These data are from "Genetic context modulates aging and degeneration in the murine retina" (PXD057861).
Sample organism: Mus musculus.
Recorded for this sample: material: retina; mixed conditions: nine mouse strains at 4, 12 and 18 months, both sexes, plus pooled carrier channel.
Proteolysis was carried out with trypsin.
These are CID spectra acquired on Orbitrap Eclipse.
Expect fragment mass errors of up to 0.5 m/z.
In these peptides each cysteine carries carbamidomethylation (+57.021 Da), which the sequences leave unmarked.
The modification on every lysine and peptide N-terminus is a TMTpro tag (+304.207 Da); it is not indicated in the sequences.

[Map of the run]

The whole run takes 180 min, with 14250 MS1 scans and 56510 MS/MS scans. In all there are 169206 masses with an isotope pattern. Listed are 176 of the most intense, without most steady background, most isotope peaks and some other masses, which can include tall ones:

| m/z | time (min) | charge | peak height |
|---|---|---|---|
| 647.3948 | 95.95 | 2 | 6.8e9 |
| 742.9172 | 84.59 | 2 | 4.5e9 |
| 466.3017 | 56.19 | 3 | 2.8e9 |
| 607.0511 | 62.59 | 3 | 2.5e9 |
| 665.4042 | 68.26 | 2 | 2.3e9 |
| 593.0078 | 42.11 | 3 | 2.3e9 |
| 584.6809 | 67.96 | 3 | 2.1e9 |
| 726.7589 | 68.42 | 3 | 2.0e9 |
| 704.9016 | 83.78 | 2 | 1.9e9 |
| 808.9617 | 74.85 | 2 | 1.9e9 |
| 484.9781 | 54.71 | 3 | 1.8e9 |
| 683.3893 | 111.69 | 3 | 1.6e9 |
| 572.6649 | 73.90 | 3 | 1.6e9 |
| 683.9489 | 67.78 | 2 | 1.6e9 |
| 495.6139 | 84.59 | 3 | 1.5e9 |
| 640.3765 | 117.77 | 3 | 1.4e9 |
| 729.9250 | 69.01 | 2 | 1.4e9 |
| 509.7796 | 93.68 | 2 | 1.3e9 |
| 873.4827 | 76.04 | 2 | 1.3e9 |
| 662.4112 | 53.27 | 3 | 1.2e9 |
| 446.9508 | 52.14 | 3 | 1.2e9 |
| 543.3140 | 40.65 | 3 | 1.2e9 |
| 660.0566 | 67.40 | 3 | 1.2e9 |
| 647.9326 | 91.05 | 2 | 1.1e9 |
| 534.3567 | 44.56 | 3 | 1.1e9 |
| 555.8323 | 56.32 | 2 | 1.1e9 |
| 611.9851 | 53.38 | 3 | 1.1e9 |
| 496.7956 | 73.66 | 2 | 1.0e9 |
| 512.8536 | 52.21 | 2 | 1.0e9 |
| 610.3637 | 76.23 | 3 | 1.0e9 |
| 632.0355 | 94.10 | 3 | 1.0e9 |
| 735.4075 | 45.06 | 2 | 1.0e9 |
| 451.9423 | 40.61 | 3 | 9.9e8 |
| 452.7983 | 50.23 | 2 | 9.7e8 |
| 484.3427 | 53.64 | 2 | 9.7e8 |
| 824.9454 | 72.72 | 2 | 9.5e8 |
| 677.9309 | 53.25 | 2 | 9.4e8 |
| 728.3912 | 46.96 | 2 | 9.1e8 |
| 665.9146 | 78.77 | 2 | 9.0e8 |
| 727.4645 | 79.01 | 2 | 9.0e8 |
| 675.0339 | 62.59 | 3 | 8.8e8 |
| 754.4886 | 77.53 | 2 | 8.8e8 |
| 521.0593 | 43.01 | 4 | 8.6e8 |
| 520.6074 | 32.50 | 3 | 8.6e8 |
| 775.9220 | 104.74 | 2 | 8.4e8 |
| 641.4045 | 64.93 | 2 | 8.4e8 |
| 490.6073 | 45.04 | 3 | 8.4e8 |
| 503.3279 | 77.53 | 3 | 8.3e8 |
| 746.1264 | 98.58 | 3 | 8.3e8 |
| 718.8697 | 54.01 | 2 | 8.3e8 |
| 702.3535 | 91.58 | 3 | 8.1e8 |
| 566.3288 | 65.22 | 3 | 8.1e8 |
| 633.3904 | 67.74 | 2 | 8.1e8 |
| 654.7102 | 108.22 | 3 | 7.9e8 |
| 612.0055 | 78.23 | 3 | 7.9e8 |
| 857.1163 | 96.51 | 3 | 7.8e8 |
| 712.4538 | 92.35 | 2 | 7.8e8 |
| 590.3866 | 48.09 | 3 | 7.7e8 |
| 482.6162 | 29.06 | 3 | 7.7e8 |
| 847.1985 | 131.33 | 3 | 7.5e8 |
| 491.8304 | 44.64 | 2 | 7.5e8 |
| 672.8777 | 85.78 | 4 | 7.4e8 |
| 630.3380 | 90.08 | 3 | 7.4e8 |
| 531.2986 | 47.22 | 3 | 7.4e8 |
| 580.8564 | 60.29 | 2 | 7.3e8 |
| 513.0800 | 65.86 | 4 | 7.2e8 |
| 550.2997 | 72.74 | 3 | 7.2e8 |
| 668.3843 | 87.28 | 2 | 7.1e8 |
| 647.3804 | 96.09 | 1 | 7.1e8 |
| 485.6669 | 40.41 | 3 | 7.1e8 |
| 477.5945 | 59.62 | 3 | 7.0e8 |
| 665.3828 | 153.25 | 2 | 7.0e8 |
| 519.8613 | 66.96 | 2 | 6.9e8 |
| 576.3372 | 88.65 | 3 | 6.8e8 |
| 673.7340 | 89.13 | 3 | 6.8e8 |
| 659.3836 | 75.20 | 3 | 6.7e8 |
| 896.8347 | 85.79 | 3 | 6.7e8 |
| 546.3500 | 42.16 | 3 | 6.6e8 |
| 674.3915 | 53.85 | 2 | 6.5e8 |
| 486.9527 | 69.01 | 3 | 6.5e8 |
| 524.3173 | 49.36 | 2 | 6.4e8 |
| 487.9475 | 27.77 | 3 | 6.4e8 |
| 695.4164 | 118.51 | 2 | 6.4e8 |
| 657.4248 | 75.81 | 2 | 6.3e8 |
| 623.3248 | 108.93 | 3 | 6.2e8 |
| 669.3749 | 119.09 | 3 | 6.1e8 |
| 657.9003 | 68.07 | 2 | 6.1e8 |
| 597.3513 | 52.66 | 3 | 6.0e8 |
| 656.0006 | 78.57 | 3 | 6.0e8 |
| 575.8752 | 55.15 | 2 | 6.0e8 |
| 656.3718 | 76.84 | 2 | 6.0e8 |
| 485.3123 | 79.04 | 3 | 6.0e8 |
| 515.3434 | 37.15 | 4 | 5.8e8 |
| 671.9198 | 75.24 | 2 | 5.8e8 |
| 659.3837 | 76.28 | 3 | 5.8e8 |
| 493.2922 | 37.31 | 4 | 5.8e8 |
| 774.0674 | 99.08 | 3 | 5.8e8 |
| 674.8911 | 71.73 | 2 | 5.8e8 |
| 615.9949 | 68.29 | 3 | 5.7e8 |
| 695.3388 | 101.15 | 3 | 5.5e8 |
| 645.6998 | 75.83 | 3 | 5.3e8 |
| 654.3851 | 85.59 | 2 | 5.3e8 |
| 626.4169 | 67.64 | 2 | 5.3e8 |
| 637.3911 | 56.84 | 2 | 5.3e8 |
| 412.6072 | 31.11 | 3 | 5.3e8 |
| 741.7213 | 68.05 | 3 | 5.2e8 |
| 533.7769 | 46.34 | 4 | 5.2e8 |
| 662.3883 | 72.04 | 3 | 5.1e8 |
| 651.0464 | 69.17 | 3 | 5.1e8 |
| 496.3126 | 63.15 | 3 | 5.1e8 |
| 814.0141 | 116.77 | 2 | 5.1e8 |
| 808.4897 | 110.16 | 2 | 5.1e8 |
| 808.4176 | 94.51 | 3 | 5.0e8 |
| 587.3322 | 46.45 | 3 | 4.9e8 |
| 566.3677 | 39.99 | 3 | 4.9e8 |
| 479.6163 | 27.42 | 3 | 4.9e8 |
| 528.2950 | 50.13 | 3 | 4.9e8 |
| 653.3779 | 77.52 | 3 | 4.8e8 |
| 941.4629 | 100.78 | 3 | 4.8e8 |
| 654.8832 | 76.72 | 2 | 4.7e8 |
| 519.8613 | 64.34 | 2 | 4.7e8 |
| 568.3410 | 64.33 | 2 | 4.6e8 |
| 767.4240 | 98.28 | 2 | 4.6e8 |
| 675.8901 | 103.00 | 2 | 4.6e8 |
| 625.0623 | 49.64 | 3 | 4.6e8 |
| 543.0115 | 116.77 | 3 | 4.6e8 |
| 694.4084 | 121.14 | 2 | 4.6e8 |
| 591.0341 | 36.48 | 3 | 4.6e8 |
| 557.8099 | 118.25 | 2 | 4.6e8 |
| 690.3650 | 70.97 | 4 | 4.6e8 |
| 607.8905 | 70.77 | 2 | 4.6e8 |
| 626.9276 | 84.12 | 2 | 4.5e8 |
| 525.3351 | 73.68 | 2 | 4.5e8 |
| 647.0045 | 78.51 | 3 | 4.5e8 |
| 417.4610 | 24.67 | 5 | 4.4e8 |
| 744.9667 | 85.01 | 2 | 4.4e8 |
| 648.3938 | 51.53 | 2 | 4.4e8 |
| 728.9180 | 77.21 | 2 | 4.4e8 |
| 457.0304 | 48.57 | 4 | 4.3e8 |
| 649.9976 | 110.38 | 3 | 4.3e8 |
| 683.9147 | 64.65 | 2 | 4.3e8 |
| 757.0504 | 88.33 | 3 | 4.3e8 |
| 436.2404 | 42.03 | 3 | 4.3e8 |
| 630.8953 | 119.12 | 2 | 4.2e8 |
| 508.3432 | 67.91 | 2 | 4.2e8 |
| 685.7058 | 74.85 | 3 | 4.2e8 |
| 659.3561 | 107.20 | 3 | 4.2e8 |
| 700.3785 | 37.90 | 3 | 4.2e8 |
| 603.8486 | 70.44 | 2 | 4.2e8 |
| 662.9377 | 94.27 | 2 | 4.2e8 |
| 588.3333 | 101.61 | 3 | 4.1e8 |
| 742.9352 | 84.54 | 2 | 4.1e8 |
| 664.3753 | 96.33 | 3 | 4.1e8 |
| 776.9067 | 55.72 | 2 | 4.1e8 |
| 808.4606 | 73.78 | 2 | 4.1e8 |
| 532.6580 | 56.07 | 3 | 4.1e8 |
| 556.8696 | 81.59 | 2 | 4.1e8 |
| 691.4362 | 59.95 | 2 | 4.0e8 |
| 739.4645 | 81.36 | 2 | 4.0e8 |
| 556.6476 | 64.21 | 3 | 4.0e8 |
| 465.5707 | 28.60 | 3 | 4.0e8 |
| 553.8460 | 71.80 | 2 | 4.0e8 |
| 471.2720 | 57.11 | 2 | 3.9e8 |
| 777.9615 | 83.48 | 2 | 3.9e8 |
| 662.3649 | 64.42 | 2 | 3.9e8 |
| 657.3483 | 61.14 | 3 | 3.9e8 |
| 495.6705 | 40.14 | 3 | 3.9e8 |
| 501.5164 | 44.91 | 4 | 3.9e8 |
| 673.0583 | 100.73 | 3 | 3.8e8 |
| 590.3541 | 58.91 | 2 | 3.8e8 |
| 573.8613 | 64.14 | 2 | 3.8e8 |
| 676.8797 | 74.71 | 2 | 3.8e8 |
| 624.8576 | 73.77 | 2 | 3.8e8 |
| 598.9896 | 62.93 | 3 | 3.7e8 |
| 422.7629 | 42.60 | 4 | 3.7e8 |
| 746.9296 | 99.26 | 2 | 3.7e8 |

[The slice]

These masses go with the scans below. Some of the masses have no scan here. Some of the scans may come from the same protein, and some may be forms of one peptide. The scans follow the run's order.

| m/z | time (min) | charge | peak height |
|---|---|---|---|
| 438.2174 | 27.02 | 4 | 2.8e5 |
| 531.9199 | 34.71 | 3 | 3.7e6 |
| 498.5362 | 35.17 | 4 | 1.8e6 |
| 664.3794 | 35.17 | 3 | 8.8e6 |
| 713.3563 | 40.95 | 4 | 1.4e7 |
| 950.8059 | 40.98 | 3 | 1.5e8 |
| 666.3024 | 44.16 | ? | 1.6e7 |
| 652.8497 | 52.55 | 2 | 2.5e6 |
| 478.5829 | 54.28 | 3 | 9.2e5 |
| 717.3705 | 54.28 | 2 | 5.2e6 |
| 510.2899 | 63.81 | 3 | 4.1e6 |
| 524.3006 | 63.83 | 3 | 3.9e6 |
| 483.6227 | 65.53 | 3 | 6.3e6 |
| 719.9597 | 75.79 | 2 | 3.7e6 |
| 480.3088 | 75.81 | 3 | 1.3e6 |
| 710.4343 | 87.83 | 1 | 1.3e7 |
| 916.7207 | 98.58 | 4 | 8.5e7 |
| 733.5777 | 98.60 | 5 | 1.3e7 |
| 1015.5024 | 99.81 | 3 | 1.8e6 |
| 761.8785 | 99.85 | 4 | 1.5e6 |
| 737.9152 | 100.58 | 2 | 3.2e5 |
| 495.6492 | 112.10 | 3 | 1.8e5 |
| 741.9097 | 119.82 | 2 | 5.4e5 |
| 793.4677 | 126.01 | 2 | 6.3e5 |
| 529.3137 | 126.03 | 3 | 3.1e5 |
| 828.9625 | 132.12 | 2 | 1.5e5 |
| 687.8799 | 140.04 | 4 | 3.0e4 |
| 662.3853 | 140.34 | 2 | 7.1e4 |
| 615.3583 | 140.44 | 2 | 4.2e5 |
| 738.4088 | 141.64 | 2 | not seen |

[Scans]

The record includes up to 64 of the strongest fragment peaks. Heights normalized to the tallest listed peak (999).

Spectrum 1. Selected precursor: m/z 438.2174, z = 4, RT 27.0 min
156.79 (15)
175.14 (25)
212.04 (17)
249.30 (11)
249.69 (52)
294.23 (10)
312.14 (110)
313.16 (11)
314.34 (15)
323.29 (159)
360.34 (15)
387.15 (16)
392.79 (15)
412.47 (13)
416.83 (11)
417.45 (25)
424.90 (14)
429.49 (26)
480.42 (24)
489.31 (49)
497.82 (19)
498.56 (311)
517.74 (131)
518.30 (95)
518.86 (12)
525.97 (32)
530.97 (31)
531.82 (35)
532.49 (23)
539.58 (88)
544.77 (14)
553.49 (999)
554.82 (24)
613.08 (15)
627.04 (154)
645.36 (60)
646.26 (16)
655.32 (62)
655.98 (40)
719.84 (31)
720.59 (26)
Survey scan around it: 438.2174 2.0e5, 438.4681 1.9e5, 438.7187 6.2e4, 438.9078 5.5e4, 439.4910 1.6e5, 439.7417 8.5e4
Proposed sequence: REEEEGAFGEHR
Confidence in the match: 0.99
Protein: Microtubule-associated protein 2 (Map2, P20357)
Peak annotations:
175.14	y1
249.69	y4^2
312.14	y2
323.29	y5^2
489.31	b5^2
498.56	y4
517.74	b6^2
553.49	b7^2
627.04	b8^2
655.32	b9^2
719.84	b10^2

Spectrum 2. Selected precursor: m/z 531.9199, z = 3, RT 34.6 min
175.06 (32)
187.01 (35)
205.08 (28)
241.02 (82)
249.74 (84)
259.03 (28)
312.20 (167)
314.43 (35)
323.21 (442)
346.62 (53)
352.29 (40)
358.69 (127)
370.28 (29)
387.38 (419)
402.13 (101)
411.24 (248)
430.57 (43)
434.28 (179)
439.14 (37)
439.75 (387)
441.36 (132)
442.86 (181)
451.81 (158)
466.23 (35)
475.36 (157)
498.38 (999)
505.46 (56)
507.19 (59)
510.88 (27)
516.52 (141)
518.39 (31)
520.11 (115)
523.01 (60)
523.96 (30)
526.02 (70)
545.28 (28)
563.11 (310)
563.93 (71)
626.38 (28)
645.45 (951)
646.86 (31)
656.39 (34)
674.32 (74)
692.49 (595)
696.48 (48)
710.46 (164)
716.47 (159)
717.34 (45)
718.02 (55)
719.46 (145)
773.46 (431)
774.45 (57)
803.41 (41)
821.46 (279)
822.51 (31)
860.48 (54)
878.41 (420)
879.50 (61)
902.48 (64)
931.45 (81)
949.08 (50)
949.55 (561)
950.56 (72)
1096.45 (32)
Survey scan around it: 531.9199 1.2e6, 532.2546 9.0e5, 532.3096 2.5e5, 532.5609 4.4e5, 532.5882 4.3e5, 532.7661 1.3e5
Relative to scan 1, the neutral mass is about 156.10 Da lighter. Shared peaks include scan 1's y2, y4, y4^2 and y5^2. Moved by the same mass, divided by the ion's charge: scan 1's b5^2 to 411.24 (b4^2 here), b6^2 to 439.75 (b5^2 here), b7^2 to 475.36 (b6^2 here).
Proposed sequence: EEEEGAFGEHR
Confidence in the match: 0.99
Protein: Microtubule-associated protein 2 (Map2, P20357)
Peak annotations:
249.74	y4^2
312.20	y2
323.21	y5^2
358.69	y6^2
387.38	y7^2
411.24	b4^2
434.28	b1
439.75	b5^2
441.36	y3
442.86	y8-H2O^2
451.81	y8^2
475.36	b6^2
498.38	y4
516.52	y9^2
545.28	b2-H2O
645.45	y5
674.32	b3-H2O
692.49	b3
710.46	b10^2
716.47	y6
717.34	y6 iso1
773.46	y7
774.45	y7 iso1
803.41	b4-H2O
821.46	b4
822.51	b4 iso1
860.48	b5-H2O
878.41	b5
879.50	b5 iso1
902.48	y8
931.45	b6-H2O
949.55	b6
950.56	b6 iso1
1096.45	b7

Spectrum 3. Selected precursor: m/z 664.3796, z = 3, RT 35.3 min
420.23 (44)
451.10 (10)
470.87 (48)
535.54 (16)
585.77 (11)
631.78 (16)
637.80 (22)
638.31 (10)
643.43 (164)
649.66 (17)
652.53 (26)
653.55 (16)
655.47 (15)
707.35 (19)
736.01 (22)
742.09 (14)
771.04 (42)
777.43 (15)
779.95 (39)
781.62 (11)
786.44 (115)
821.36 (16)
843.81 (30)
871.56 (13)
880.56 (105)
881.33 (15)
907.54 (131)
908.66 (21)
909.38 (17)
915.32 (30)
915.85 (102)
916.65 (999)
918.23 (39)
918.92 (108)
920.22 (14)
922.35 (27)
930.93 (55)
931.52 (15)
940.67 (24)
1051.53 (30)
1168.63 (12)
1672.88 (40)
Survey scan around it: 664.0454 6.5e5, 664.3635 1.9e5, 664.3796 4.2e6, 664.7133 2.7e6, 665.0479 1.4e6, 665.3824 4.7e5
Proposed sequence: DTGENTEGKK
Confidence in the match: 0.90
Protein: S-arrestin (Sag, P20443)
Peak annotations:
420.23	b1
470.87	y3^2
707.35	b4
736.01	y8^2
771.04	b9^2
786.44	y9^2
821.36	b5
922.35	b6
940.67	y3
1051.53	b7

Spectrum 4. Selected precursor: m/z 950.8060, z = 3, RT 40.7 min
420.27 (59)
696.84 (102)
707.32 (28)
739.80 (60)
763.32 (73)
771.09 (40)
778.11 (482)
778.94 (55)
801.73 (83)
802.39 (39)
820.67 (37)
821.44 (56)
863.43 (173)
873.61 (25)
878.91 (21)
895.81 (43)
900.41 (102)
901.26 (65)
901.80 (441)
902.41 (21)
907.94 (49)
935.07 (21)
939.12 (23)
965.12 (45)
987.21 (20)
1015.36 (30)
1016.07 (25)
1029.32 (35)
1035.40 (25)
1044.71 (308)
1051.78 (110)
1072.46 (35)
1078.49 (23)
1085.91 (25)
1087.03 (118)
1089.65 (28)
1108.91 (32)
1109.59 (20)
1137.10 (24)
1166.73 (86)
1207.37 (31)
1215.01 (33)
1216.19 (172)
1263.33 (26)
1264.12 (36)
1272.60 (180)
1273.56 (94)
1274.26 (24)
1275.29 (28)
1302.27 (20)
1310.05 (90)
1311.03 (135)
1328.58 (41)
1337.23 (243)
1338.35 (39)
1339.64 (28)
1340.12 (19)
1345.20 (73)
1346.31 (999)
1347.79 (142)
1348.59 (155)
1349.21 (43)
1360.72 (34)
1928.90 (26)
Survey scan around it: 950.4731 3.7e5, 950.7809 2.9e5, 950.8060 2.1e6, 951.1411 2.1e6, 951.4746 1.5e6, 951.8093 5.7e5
Compared with scan 3, this peptide measures about 859.28 Da heavier. Shared peaks include that scan's b1, b4, b5 and b9^2. Moved by the same mass, divided by the ion's charge: scan 3's y3^2 to 900.41 (y11^2 here), y9^2 to 1216.19 (y17^2 here).
Proposed sequence: DTGENTEGKKDEDAGQDE
Confidence in the match: 0.99
Protein: S-arrestin (Sag, P20443)
Peak annotations:
420.27	b1
696.84	b11^3
707.32	b4
763.32	y7
771.09	b9^2
801.73	b14^3
821.44	b5
900.41	y11^2
901.80	b17^3
965.12	y12^2
987.21	b10^2
1044.71	b11^2
1109.59	b12^2
1137.10	y15^2
1166.73	b13^2
1216.19	y17^2
1928.90	y12

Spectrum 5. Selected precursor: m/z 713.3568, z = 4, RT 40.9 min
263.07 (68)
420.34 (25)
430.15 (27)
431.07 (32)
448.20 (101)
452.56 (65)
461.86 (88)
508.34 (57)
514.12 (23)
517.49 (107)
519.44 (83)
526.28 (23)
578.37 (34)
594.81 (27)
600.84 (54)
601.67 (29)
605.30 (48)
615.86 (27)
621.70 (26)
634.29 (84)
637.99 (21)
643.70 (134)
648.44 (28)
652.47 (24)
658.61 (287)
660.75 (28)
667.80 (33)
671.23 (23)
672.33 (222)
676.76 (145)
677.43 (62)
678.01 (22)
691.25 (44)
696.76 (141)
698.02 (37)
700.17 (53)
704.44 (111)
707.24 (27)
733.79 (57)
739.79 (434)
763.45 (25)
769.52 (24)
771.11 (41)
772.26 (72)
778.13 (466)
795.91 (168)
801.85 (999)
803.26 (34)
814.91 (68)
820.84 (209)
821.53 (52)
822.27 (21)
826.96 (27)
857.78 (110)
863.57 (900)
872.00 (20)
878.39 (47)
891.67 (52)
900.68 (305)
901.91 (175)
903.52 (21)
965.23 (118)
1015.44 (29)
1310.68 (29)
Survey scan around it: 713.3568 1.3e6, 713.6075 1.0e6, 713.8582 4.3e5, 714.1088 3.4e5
The same neutral mass as scan 4, in a different charge state and at about the same time. The peaks in common include scan 4's b1, b5, b9^2, b11^3, b14^3, y7, y11^2 and y12^2.
Proposed sequence: DTGENTEGKKDEDAGQDE
Confidence in the match: 0.99
Protein: S-arrestin (Sag, P20443)
Peak annotations:
263.07	y2
420.34	b1
430.15	y4-H2O
448.20	y4
461.86	b6^2
519.44	y5
578.37	b3
634.29	y6
643.70	y12^3
658.61	b10^3
696.76	b11^3
739.79	b12^3
763.45	y7
771.11	b9^2
778.13	b13^3
801.85	b14^3
820.84	b15^3
821.53	b5
878.39	y8
900.68	y11^2
965.23	y12^2
1310.68	y9

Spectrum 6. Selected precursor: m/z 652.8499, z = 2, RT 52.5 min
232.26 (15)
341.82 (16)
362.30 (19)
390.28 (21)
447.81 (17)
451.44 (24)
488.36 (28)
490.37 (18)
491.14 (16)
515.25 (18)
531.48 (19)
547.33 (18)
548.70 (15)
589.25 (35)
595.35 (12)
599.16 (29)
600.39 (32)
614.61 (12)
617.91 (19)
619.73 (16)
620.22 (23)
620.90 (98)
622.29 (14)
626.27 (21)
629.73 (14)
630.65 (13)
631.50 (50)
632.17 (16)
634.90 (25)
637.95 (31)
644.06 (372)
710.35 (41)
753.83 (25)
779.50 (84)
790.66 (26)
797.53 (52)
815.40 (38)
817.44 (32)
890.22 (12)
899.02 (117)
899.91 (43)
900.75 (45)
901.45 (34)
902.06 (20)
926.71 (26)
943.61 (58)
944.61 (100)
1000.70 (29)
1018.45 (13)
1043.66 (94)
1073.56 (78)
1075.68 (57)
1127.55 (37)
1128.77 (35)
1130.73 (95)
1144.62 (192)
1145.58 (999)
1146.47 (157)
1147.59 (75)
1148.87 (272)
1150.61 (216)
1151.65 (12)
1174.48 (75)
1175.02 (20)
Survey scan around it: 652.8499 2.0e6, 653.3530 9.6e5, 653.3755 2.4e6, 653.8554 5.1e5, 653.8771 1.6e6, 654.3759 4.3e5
Proposed sequence: GQGYSFVSR
Confidence in the match: 0.99
Protein: MAGUK p55 subfamily member 2 (Mpp2, Q9WV34)
Peak annotations:
644.06	parent-H2O^2
710.35	b4
779.50	b5-H2O
815.40	y7
943.61	y8
944.61	b6
1043.66	b7
1130.73	b8

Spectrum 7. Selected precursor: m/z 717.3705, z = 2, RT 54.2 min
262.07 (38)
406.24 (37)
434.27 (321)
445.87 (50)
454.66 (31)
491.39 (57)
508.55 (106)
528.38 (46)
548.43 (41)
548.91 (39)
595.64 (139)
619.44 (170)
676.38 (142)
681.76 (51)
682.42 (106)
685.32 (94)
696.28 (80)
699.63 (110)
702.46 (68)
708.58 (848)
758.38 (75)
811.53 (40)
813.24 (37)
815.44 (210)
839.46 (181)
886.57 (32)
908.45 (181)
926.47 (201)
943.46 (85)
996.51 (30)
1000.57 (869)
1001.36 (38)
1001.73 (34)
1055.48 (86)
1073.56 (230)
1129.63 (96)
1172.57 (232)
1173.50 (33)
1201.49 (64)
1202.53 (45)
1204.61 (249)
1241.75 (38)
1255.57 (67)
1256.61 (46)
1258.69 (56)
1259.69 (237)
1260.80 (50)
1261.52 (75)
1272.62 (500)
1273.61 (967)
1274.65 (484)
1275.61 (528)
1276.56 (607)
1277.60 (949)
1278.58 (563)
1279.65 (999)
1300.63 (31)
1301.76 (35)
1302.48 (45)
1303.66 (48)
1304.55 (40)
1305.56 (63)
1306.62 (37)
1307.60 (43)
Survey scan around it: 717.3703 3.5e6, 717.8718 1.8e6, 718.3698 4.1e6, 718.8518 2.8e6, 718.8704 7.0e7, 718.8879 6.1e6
Relative to scan 6, the neutral mass is about 129.04 Da heavier. Shared peaks include that scan's y7 and y8. Moved by the same mass: that scan's b4 to 839.46 (b5 here), b6 to 1073.56 (b7 here), b7 to 1172.57 (b8 here), b8 to 1259.69 (b9 here).
Proposed sequence: EGQGYSFVSR
Confidence in the match: 0.99
Protein: MAGUK p55 subfamily member 2 (Mpp2, Q9WV34)
Peak annotations:
262.07	y2
406.24	a1
434.27	b1
619.44	b3
676.38	b4
708.58	parent-H2O^2
758.38	y6
811.53	a5
815.44	y7
839.46	b5
908.45	b6-H2O
926.47	b6
943.46	y8
1000.57	y9
1055.48	b7-H2O
1073.56	b7
1172.57	b8
1173.50	b8 iso1
1241.75	b9-H2O
1259.69	b9
1260.80	b9 iso1

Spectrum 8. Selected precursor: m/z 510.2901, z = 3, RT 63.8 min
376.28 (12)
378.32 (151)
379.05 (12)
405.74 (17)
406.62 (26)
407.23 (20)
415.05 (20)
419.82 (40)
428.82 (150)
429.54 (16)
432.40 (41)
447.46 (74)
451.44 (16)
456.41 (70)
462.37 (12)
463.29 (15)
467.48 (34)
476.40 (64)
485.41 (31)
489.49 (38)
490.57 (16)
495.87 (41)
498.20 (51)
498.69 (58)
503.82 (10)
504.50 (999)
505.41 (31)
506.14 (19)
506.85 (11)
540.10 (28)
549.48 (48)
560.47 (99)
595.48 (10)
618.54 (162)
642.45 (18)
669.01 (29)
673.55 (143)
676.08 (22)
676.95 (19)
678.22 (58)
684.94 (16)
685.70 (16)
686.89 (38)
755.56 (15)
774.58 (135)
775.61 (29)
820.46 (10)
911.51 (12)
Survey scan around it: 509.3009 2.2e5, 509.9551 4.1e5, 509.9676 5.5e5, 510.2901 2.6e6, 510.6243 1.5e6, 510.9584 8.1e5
Proposed sequence: AIEHTLQWAR
Confidence in the match: 0.99
Protein: Ubiquitin-like modifier-activating enzyme 1 (Uba1, Q02053) (or a close relative)
Peak annotations:
378.32	b4^2
428.82	b5^2
432.40	y3
456.41	y7^2
476.40	b6-H2O^2
485.41	b6^2
489.49	b2
490.57	b2 iso1
504.50	parent-H2O^3
549.48	b7^2
560.47	y4
618.54	b3
669.01	b9-H2O^2
673.55	y5
678.22	b9^2
774.58	y6
775.61	y6 iso1

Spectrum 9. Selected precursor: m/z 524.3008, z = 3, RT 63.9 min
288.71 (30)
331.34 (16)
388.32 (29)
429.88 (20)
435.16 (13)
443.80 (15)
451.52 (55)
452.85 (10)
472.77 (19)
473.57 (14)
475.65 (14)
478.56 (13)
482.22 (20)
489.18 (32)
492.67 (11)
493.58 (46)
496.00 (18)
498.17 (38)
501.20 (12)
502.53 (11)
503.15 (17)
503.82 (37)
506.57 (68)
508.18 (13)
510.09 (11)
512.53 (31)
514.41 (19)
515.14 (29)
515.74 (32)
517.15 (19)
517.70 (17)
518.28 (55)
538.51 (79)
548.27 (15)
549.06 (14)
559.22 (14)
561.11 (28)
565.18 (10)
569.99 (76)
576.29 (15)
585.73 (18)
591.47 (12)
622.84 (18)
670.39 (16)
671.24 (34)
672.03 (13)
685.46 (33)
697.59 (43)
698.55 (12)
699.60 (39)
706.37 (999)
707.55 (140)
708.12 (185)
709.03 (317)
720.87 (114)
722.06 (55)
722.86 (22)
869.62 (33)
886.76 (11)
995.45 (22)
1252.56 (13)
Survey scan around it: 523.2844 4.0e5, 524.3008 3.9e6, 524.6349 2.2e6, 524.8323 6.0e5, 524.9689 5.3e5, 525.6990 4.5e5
Proposed sequence: RDFYFSK
Confidence in the match: 0.85
Protein: Microtubule-associated protein RP/EB family member 3 (Mapre3, Q6PER3)
Peak annotations:
288.71	b2^2
451.52	y1
538.51	y2
561.11	b6^2
685.46	y3
706.37	b3-NH3
707.55	b3-NH3 iso1
869.62	b4-NH3

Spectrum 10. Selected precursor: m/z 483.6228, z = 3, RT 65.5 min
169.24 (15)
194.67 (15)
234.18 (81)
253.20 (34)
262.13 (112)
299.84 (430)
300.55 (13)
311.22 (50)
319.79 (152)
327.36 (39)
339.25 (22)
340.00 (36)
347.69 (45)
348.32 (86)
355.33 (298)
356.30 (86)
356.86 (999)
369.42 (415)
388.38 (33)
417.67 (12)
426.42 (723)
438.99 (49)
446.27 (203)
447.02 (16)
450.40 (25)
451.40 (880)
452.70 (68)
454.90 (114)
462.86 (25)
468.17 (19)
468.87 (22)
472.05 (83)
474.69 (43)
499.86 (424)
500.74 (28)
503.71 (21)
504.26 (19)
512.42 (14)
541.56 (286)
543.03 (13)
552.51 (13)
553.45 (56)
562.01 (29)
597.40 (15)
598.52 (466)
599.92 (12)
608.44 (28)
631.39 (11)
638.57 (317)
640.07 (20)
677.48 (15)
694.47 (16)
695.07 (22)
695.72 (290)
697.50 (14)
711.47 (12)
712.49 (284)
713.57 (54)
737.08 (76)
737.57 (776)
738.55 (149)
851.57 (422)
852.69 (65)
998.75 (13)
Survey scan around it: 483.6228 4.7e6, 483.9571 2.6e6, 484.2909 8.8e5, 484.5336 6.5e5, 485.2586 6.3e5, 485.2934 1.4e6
Proposed sequence: VHPVNM[Oxidation]K
Confidence in the match: 0.55
Also possible: VHVPNM[Oxidation]K - 0.15
Two adjacent residues could be the other way round.
Peak annotations under the best match:
299.84	y2^2
319.79	b3^2
356.86	y3^2
369.42	b4^2
426.42	b5^2
451.40	y1
454.90	y5^2
499.86	b6^2
541.56	b2
598.52	y2
638.57	b3
712.49	y3
713.57	y3 iso1
737.57	b4
738.55	b4 iso1
851.57	b5
852.69	b5 iso1

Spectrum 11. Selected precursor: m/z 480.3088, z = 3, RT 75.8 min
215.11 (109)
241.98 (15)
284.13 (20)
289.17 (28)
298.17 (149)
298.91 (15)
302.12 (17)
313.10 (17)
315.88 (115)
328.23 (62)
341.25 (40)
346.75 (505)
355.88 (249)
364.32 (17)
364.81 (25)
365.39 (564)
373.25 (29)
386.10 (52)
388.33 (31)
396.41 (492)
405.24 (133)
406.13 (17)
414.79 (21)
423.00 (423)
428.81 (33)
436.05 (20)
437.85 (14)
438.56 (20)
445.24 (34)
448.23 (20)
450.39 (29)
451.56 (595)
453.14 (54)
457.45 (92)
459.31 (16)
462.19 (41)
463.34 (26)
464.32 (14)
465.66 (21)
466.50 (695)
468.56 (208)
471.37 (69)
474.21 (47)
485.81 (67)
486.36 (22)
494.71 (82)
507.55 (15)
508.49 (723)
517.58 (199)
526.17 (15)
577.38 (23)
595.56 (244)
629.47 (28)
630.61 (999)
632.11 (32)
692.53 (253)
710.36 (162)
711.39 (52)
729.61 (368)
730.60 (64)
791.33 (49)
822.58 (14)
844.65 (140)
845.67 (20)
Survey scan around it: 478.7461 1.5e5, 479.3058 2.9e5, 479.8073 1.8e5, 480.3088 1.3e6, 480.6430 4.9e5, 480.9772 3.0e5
Proposed sequence: VIIVDSGK
Confidence in the match: 0.99
Protein: Peptidyl-prolyl cis-trans isomerase B (Ppib, P24369)
Peak annotations:
315.88	b3^2
355.88	y4^2
365.39	b4^2
405.24	y5^2
423.00	b5^2
451.56	y1
457.45	b6-H2O^2
466.50	b6^2
508.49	y2
517.58	b2
595.56	y3
630.61	b3
692.53	y4-H2O
729.61	b4
730.60	b4 iso1
844.65	b5
845.67	b5 iso1

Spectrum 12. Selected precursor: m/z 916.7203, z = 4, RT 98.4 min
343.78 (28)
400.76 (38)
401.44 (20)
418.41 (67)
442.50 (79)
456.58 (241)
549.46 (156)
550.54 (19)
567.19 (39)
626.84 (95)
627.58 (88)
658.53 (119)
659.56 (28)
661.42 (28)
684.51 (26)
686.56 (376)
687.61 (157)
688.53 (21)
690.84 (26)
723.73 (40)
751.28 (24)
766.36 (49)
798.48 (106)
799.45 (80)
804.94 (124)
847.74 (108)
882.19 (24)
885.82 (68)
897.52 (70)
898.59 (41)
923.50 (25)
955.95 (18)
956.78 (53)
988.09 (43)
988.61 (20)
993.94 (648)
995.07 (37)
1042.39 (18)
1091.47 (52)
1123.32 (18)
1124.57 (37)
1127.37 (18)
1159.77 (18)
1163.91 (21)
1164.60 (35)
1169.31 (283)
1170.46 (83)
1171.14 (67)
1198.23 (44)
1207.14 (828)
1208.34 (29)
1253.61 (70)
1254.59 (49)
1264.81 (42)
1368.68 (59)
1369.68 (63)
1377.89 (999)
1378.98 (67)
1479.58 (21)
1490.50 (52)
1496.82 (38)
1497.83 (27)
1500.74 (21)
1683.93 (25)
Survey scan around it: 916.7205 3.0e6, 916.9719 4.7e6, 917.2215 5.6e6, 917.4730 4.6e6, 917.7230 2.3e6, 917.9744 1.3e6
Proposed sequence: LMHPQPEDPAKESVQDENLVFEEFAR
Confidence in the match: 0.99
Protein: S-arrestin (Sag, P20443)
Peak annotations:
343.78	b3^2
418.41	b1
456.58	b5^2
549.46	b2
550.54	b2 iso1
626.84	b8^2
627.58	y10^2
658.53	a3
686.56	b3
687.61	b3 iso1
798.48	y6
847.74	b17^3
897.52	y7
898.59	y7 iso1
993.94	y23^3
1124.57	y9
1253.61	y10
1254.59	y10 iso1
1368.68	y11
1369.68	y11 iso1
1496.82	y12
1497.83	y12 iso1

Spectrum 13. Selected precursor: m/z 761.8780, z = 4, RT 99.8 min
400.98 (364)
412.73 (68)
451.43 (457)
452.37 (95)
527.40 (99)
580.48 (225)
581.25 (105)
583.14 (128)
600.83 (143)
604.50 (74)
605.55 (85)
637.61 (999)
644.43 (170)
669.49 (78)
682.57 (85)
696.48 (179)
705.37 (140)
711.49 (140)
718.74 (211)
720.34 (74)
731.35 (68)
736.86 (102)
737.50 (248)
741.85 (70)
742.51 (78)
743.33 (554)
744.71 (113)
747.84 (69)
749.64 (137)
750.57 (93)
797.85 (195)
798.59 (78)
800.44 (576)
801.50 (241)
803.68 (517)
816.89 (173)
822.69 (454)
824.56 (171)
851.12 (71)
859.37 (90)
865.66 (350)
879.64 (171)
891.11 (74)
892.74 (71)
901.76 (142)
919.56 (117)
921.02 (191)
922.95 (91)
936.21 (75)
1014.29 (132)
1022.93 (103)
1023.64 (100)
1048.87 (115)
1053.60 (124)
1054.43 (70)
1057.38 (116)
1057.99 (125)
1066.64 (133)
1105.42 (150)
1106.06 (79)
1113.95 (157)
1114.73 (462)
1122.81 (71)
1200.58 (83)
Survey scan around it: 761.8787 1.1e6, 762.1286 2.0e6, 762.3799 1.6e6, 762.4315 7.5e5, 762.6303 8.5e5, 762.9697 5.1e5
Proposed sequence: FMIQGGDFSNQNGTGGESIYGEK
Confidence in the match: 0.99
Protein: Peptidyl-prolyl cis-trans isomerase D (Ppid, Q9CR16)
Peak annotations:
400.98	y4^2
451.43	y1
580.48	y2
637.61	y3
696.48	b3
749.64	y12-H2O^2
800.44	y4
801.50	y4 iso1
822.69	y13^2 or b12^2
824.56	b4
851.12	b13^2
879.64	y14^2
892.74	b14-H2O^2
901.76	b14^2
921.02	b15-H2O^2
922.95	y15^2
1014.29	b17-H2O^2
1053.60	b7
1054.43	b7 iso1
1066.64	b18^2
1200.58	b8

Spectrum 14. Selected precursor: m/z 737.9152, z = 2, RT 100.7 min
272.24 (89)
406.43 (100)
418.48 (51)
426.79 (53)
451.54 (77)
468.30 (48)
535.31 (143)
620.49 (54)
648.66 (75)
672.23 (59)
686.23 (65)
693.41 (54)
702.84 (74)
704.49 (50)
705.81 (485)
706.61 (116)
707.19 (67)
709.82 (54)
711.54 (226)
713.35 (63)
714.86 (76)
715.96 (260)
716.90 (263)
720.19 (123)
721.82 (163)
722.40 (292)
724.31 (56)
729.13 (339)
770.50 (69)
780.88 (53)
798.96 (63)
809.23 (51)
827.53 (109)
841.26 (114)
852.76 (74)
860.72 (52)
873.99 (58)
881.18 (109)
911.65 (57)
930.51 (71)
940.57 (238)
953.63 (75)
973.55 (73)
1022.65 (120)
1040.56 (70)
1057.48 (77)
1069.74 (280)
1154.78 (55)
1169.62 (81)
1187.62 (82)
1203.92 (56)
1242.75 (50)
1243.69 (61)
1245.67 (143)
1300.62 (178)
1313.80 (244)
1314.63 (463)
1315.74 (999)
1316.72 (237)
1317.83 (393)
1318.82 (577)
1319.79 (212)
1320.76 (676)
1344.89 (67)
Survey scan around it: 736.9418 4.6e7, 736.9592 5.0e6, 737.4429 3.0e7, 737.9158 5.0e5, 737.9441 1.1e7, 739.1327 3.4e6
Proposed sequence: TELGFTSFIR
Confidence in the match: 0.99
Protein: Protein disulfide-isomerase A5 (Pdia5, Q921X9)
Peak annotations:
406.43	b1
535.31	b2
620.49	a3
705.81	b4
706.61	b4 iso1
729.13	parent-H2O^2
770.50	y6
827.53	y7
940.57	y8
953.63	b6
1022.65	b7-H2O
1040.56	b7
1069.74	y9
1169.62	b8-H2O
1187.62	b8
1300.62	b9

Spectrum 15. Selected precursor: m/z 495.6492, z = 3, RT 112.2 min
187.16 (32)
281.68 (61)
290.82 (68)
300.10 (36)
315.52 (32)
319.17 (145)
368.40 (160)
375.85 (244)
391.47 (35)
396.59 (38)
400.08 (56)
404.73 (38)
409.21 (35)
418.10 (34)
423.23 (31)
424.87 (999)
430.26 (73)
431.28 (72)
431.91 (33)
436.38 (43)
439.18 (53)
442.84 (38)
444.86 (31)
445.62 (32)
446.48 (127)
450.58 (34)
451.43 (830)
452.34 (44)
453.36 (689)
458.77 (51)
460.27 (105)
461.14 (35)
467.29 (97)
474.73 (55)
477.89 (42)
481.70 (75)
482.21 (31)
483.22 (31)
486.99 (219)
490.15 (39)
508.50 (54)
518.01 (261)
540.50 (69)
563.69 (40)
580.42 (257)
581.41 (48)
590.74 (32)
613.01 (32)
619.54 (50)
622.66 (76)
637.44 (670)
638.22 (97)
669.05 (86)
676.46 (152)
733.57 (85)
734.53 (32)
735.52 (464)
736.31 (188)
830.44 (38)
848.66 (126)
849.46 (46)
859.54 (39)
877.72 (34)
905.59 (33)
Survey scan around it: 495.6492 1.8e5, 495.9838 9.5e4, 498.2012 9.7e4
Proposed sequence: LGFLLGEK
Confidence in the match: 0.99
Protein: Protein TANC2 (Tanc2, A2A690)
Peak annotations:
319.17	y3^2
368.40	b4^2
375.85	y4^2
424.87	b5^2
451.43	y1
452.34	y1 iso1
453.36	b6^2
518.01	b7^2
580.42	y2
581.41	y2 iso1
637.44	y3
735.52	b4
848.66	b5
905.59	b6

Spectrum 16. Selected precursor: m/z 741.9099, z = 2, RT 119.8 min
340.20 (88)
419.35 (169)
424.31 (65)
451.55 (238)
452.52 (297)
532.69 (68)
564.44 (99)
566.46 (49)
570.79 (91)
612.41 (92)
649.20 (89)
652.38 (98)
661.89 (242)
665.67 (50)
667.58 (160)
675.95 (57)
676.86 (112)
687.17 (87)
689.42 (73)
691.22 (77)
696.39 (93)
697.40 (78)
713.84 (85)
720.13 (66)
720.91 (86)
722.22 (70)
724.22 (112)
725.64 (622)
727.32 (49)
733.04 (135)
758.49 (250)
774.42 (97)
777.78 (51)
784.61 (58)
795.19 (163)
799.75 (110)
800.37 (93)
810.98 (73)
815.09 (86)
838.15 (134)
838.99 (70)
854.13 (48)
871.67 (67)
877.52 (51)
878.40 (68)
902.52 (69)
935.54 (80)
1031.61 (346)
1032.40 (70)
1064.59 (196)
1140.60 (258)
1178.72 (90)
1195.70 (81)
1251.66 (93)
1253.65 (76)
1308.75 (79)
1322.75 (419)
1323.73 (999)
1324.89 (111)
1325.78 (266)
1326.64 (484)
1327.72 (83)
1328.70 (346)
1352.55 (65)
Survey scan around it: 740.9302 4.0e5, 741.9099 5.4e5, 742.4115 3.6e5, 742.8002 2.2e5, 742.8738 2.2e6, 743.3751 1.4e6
Proposed sequence: FCIPLEMLR
Confidence in the match: 0.99
Protein: Phosphatidylinositol 4-kinase alpha (Pi4ka, E9Q3L2)
Peak annotations:
419.35	y3
424.31	a1
612.41	b2
725.64	b3
733.04	parent-H2O^2
758.49	y6
871.67	y7
935.54	b5
1031.61	y8
1064.59	b6
1195.70	b7
1308.75	b8

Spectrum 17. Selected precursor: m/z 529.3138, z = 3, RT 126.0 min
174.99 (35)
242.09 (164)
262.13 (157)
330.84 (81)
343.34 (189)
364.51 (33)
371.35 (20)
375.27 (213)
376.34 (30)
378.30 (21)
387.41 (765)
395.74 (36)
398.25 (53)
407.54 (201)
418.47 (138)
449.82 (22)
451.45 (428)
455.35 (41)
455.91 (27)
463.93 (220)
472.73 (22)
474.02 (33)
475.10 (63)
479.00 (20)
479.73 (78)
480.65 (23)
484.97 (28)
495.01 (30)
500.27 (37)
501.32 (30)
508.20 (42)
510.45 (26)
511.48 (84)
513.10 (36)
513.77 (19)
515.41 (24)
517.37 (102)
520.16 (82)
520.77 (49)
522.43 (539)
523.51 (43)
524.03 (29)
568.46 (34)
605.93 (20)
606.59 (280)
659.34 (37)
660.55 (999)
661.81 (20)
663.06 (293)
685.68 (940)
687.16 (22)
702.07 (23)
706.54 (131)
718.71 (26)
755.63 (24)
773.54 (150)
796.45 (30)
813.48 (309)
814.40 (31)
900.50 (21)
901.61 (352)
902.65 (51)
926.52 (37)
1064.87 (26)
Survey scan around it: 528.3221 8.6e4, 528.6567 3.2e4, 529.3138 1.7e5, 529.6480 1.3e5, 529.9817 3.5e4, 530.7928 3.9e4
Proposed sequence: LLELQYFISR
Confidence in the match: 0.99
Protein: Golgi apparatus protein 1 (Glg1, Q61543)
Peak annotations:
262.13	y2
330.84	b3^2
343.34	y5^2
375.27	y3
376.34	y3 iso1
387.41	b4^2
407.54	y6^2
418.47	b1
451.45	b5^2
463.93	y7^2
522.43	y4
606.59	b7^2
660.55	b3
663.06	b8^2
685.68	y5
706.54	b9^2
755.63	b4-H2O
773.54	b4
813.48	y6
814.40	y6 iso1
901.61	b5
902.65	b5 iso1
926.52	y7
1064.87	b6

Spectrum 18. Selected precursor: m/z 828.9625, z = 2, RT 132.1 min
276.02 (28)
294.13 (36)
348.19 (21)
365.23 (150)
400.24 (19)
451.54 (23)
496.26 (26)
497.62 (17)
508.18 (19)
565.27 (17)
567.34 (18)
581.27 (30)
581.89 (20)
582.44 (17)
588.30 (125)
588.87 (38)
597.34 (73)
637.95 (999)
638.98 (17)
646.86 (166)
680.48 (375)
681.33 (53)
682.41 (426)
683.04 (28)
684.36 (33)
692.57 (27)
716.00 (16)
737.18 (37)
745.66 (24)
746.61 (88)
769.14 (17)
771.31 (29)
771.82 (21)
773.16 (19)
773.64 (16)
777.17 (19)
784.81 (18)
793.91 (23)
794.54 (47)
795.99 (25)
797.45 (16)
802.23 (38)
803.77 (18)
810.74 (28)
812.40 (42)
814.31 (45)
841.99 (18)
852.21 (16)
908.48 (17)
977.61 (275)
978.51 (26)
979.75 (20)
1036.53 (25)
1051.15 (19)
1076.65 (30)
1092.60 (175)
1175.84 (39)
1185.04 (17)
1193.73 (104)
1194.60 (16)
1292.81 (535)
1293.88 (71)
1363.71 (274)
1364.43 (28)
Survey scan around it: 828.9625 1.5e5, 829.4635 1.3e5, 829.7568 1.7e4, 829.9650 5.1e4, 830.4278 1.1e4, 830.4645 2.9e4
Proposed sequence: YLVPSDITVAQF
Confidence in the match: 0.99
Protein: Gamma-aminobutyric acid receptor-associated protein-like 2 (Gabarapl2, P60521)
Peak annotations:
294.13	y2
348.19	y3-NH3
365.23	y3
581.27	b2
680.48	b3
681.33	b3 iso1
977.61	y9
978.51	y9 iso1
1076.65	y10
1092.60	b7
1175.84	b8-H2O
1193.73	b8
1194.60	b8 iso1
1292.81	b9
1293.88	b9 iso1
1363.71	b10

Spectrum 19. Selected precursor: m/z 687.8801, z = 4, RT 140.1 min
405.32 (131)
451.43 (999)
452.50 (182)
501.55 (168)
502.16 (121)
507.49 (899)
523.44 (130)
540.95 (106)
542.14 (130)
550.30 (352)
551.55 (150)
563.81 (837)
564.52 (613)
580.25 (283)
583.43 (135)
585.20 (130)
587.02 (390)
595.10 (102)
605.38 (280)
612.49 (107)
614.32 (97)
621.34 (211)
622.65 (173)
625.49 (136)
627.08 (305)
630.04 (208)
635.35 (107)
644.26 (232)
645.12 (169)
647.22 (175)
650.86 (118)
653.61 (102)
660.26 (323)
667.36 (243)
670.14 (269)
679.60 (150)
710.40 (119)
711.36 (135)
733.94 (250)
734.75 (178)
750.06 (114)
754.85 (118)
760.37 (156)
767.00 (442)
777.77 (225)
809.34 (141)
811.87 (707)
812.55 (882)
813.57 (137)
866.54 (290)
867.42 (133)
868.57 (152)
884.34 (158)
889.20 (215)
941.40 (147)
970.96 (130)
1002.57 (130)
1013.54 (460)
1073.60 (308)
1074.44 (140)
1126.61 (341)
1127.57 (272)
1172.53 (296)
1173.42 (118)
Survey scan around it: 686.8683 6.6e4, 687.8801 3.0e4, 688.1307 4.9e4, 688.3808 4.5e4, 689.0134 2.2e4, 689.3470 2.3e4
Proposed sequence: EEFVGFLPYEADAEILAVK
Confidence in the match: 0.99
Protein: 52 kDa repressor of the inhibitor of the protein kinase (Thap12, Q9CUX1)
Peak annotations:
451.43	y1
452.50	y1 iso1
550.30	y2
621.34	y3
710.40	b3
809.34	b4
811.87	y12^2
866.54	b5
867.42	b5 iso1
868.57	y13^2
1013.54	b6
1126.61	b7
1127.57	b7 iso1

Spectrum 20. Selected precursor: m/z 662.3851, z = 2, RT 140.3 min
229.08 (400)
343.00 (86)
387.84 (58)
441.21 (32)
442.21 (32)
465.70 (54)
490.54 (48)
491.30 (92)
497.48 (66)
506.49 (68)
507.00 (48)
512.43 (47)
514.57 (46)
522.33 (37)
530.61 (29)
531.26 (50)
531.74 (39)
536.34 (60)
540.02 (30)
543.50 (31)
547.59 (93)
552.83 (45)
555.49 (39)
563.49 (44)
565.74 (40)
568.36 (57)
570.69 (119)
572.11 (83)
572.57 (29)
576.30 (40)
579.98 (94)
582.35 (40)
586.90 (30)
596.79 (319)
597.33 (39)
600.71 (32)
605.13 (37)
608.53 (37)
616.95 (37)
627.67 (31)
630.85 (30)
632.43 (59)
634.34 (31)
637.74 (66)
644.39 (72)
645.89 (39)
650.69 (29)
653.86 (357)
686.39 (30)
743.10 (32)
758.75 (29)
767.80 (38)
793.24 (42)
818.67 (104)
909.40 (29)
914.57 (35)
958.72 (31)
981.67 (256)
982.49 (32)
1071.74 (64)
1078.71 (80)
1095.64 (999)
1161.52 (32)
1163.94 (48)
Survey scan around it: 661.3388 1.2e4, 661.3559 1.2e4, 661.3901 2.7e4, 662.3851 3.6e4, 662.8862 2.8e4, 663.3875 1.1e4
Proposed sequence: LITWYNPL
Confidence in the match: 0.95
Protein: Phosphatidylinositol 4-kinase alpha (Pi4ka, E9Q3L2)
Peak annotations:
229.08	y2
343.00	y3
531.26	b2
632.43	b3
653.86	parent-H2O^2
818.67	b4
981.67	b5
982.49	b5 iso1
1078.71	b6-NH3
1095.64	b6

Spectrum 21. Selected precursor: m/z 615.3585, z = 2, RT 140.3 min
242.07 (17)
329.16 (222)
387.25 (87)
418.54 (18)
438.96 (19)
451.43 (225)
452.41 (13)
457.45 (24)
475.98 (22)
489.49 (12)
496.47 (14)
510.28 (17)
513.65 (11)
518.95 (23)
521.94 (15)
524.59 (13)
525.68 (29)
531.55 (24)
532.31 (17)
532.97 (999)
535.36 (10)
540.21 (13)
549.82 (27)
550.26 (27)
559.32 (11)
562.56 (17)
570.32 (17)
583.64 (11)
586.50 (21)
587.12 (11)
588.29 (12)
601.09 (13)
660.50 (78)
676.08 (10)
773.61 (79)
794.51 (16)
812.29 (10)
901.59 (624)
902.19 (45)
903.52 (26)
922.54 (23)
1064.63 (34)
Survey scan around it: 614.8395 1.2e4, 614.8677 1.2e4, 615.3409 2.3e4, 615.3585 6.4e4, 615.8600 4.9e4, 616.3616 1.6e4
Compared with scan 17, this peptide measures about 356.22 Da lighter. Recurring here: that scan's b3, b4, b5 and b6. Shifted by that mass: that scan's y5 to 329.16 (y2 here), y6 to 457.45 (y3 here).
Proposed sequence: LLELQYF
Confidence in the match: 0.99
Protein: Golgi apparatus protein 1 (Glg1, Q61543)
Peak annotations:
329.16	y2
457.45	y3
531.55	b2
660.50	b3
773.61	b4
901.59	b5
1064.63	b6

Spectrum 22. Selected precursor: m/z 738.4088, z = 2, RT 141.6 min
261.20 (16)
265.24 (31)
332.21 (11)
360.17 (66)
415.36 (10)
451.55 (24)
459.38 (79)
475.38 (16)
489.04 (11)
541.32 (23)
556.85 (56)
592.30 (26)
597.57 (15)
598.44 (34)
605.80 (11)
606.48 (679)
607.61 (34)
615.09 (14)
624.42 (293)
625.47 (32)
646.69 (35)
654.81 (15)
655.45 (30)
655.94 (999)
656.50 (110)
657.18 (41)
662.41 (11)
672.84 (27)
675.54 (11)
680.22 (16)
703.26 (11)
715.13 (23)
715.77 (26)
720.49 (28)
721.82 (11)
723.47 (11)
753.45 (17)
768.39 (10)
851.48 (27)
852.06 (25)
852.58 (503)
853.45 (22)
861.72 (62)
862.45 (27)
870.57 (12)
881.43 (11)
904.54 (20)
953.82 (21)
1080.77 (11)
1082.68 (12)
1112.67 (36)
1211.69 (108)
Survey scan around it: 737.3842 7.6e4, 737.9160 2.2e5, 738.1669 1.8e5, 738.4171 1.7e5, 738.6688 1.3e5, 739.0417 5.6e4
Proposed sequence: TAEFVPYVVF
Confidence in the match: 0.99
Protein: MAGUK p55 subfamily member 2 (Mpp2, Q9WV34)
Peak annotations:
265.24	y2
459.38	b2-H2O
606.48	b3
607.61	b3 iso1
624.42	y5
625.47	y5 iso1
852.58	b5
853.45	b5 iso1
1112.67	b7
1211.69	b8

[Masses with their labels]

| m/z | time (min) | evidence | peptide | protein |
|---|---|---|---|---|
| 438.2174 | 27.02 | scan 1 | REEEEGAFGEHR | Map2 |
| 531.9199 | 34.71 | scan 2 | EEEEGAFGEHR | Map2 |
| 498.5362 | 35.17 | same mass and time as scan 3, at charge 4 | DTGENTEGKK | Sag |
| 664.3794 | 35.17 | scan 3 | DTGENTEGKK | Sag |
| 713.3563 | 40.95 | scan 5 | DTGENTEGKKDEDAGQDE | Sag |
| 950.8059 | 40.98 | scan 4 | DTGENTEGKKDEDAGQDE | Sag |
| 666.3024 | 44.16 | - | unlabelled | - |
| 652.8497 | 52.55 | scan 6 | GQGYSFVSR | Mpp2 |
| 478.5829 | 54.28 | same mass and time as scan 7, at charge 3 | EGQGYSFVSR | Mpp2 |
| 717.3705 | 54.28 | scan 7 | EGQGYSFVSR | Mpp2 |
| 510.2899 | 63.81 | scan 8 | AIEHTLQWAR | Uba1 (or a close relative) |
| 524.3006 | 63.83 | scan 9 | RDFYFSK | Mapre3 |
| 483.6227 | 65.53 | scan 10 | VHPVNM[Oxidation]K (uncertain) | - |
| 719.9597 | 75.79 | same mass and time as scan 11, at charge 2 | VIIVDSGK | Ppib |
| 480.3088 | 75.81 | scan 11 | VIIVDSGK | Ppib |
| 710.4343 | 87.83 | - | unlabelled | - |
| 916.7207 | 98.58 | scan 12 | LMHPQPEDPAKESVQDENLVFEEFAR | Sag |
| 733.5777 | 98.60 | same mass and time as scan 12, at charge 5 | LMHPQPEDPAKESVQDENLVFEEFAR | Sag |
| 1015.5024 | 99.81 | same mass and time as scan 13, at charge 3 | FMIQGGDFSNQNGTGGESIYGEK | Ppid |
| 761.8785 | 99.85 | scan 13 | FMIQGGDFSNQNGTGGESIYGEK | Ppid |
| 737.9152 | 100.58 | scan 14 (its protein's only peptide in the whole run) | TELGFTSFIR | Pdia5 (rests on one peptide) |
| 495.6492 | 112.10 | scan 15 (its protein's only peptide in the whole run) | LGFLLGEK | Tanc2 (rests on one peptide) |
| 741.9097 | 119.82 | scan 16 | FCIPLEMLR | Pi4ka |
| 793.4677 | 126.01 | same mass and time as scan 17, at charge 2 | LLELQYFISR | Glg1 |
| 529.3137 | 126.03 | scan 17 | LLELQYFISR | Glg1 |
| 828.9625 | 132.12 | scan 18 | YLVPSDITVAQF | Gabarapl2 |
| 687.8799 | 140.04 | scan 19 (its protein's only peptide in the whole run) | EEFVGFLPYEADAEILAVK | Thap12 (rests on one peptide) |
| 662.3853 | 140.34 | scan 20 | LITWYNPL | Pi4ka |
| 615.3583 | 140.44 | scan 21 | LLELQYF | Glg1 |
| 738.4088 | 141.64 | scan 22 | TAEFVPYVVF | Mpp2 |

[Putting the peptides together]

- Scans 1 and 2: 2 peptides of Microtubule-associated protein 2 (Map2, P20357). These scans cover residues 51-62 of its 1828 residues.
- Scans 3, 4, 5 and 12: 3 peptides of S-arrestin (Sag, P20443). These scans cover residues 356-381 and 386-403 of its 403 residues.
- Scans 6, 7 and 22: 3 peptides of MAGUK p55 subfamily member 2 (Mpp2, Q9WV34). These scans cover residues 395-404 and 458-467 of its 552 residues.
- Scans 16 and 20: 2 peptides of Phosphatidylinositol 4-kinase alpha (Pi4ka, E9Q3L2). These scans cover residues 325-333 and 1506-1513 of its 2105 residues.
- Scans 17 and 21: 2 peptides of Golgi apparatus protein 1 (Glg1, Q61543). These scans cover residues 542-551 of its 1175 residues.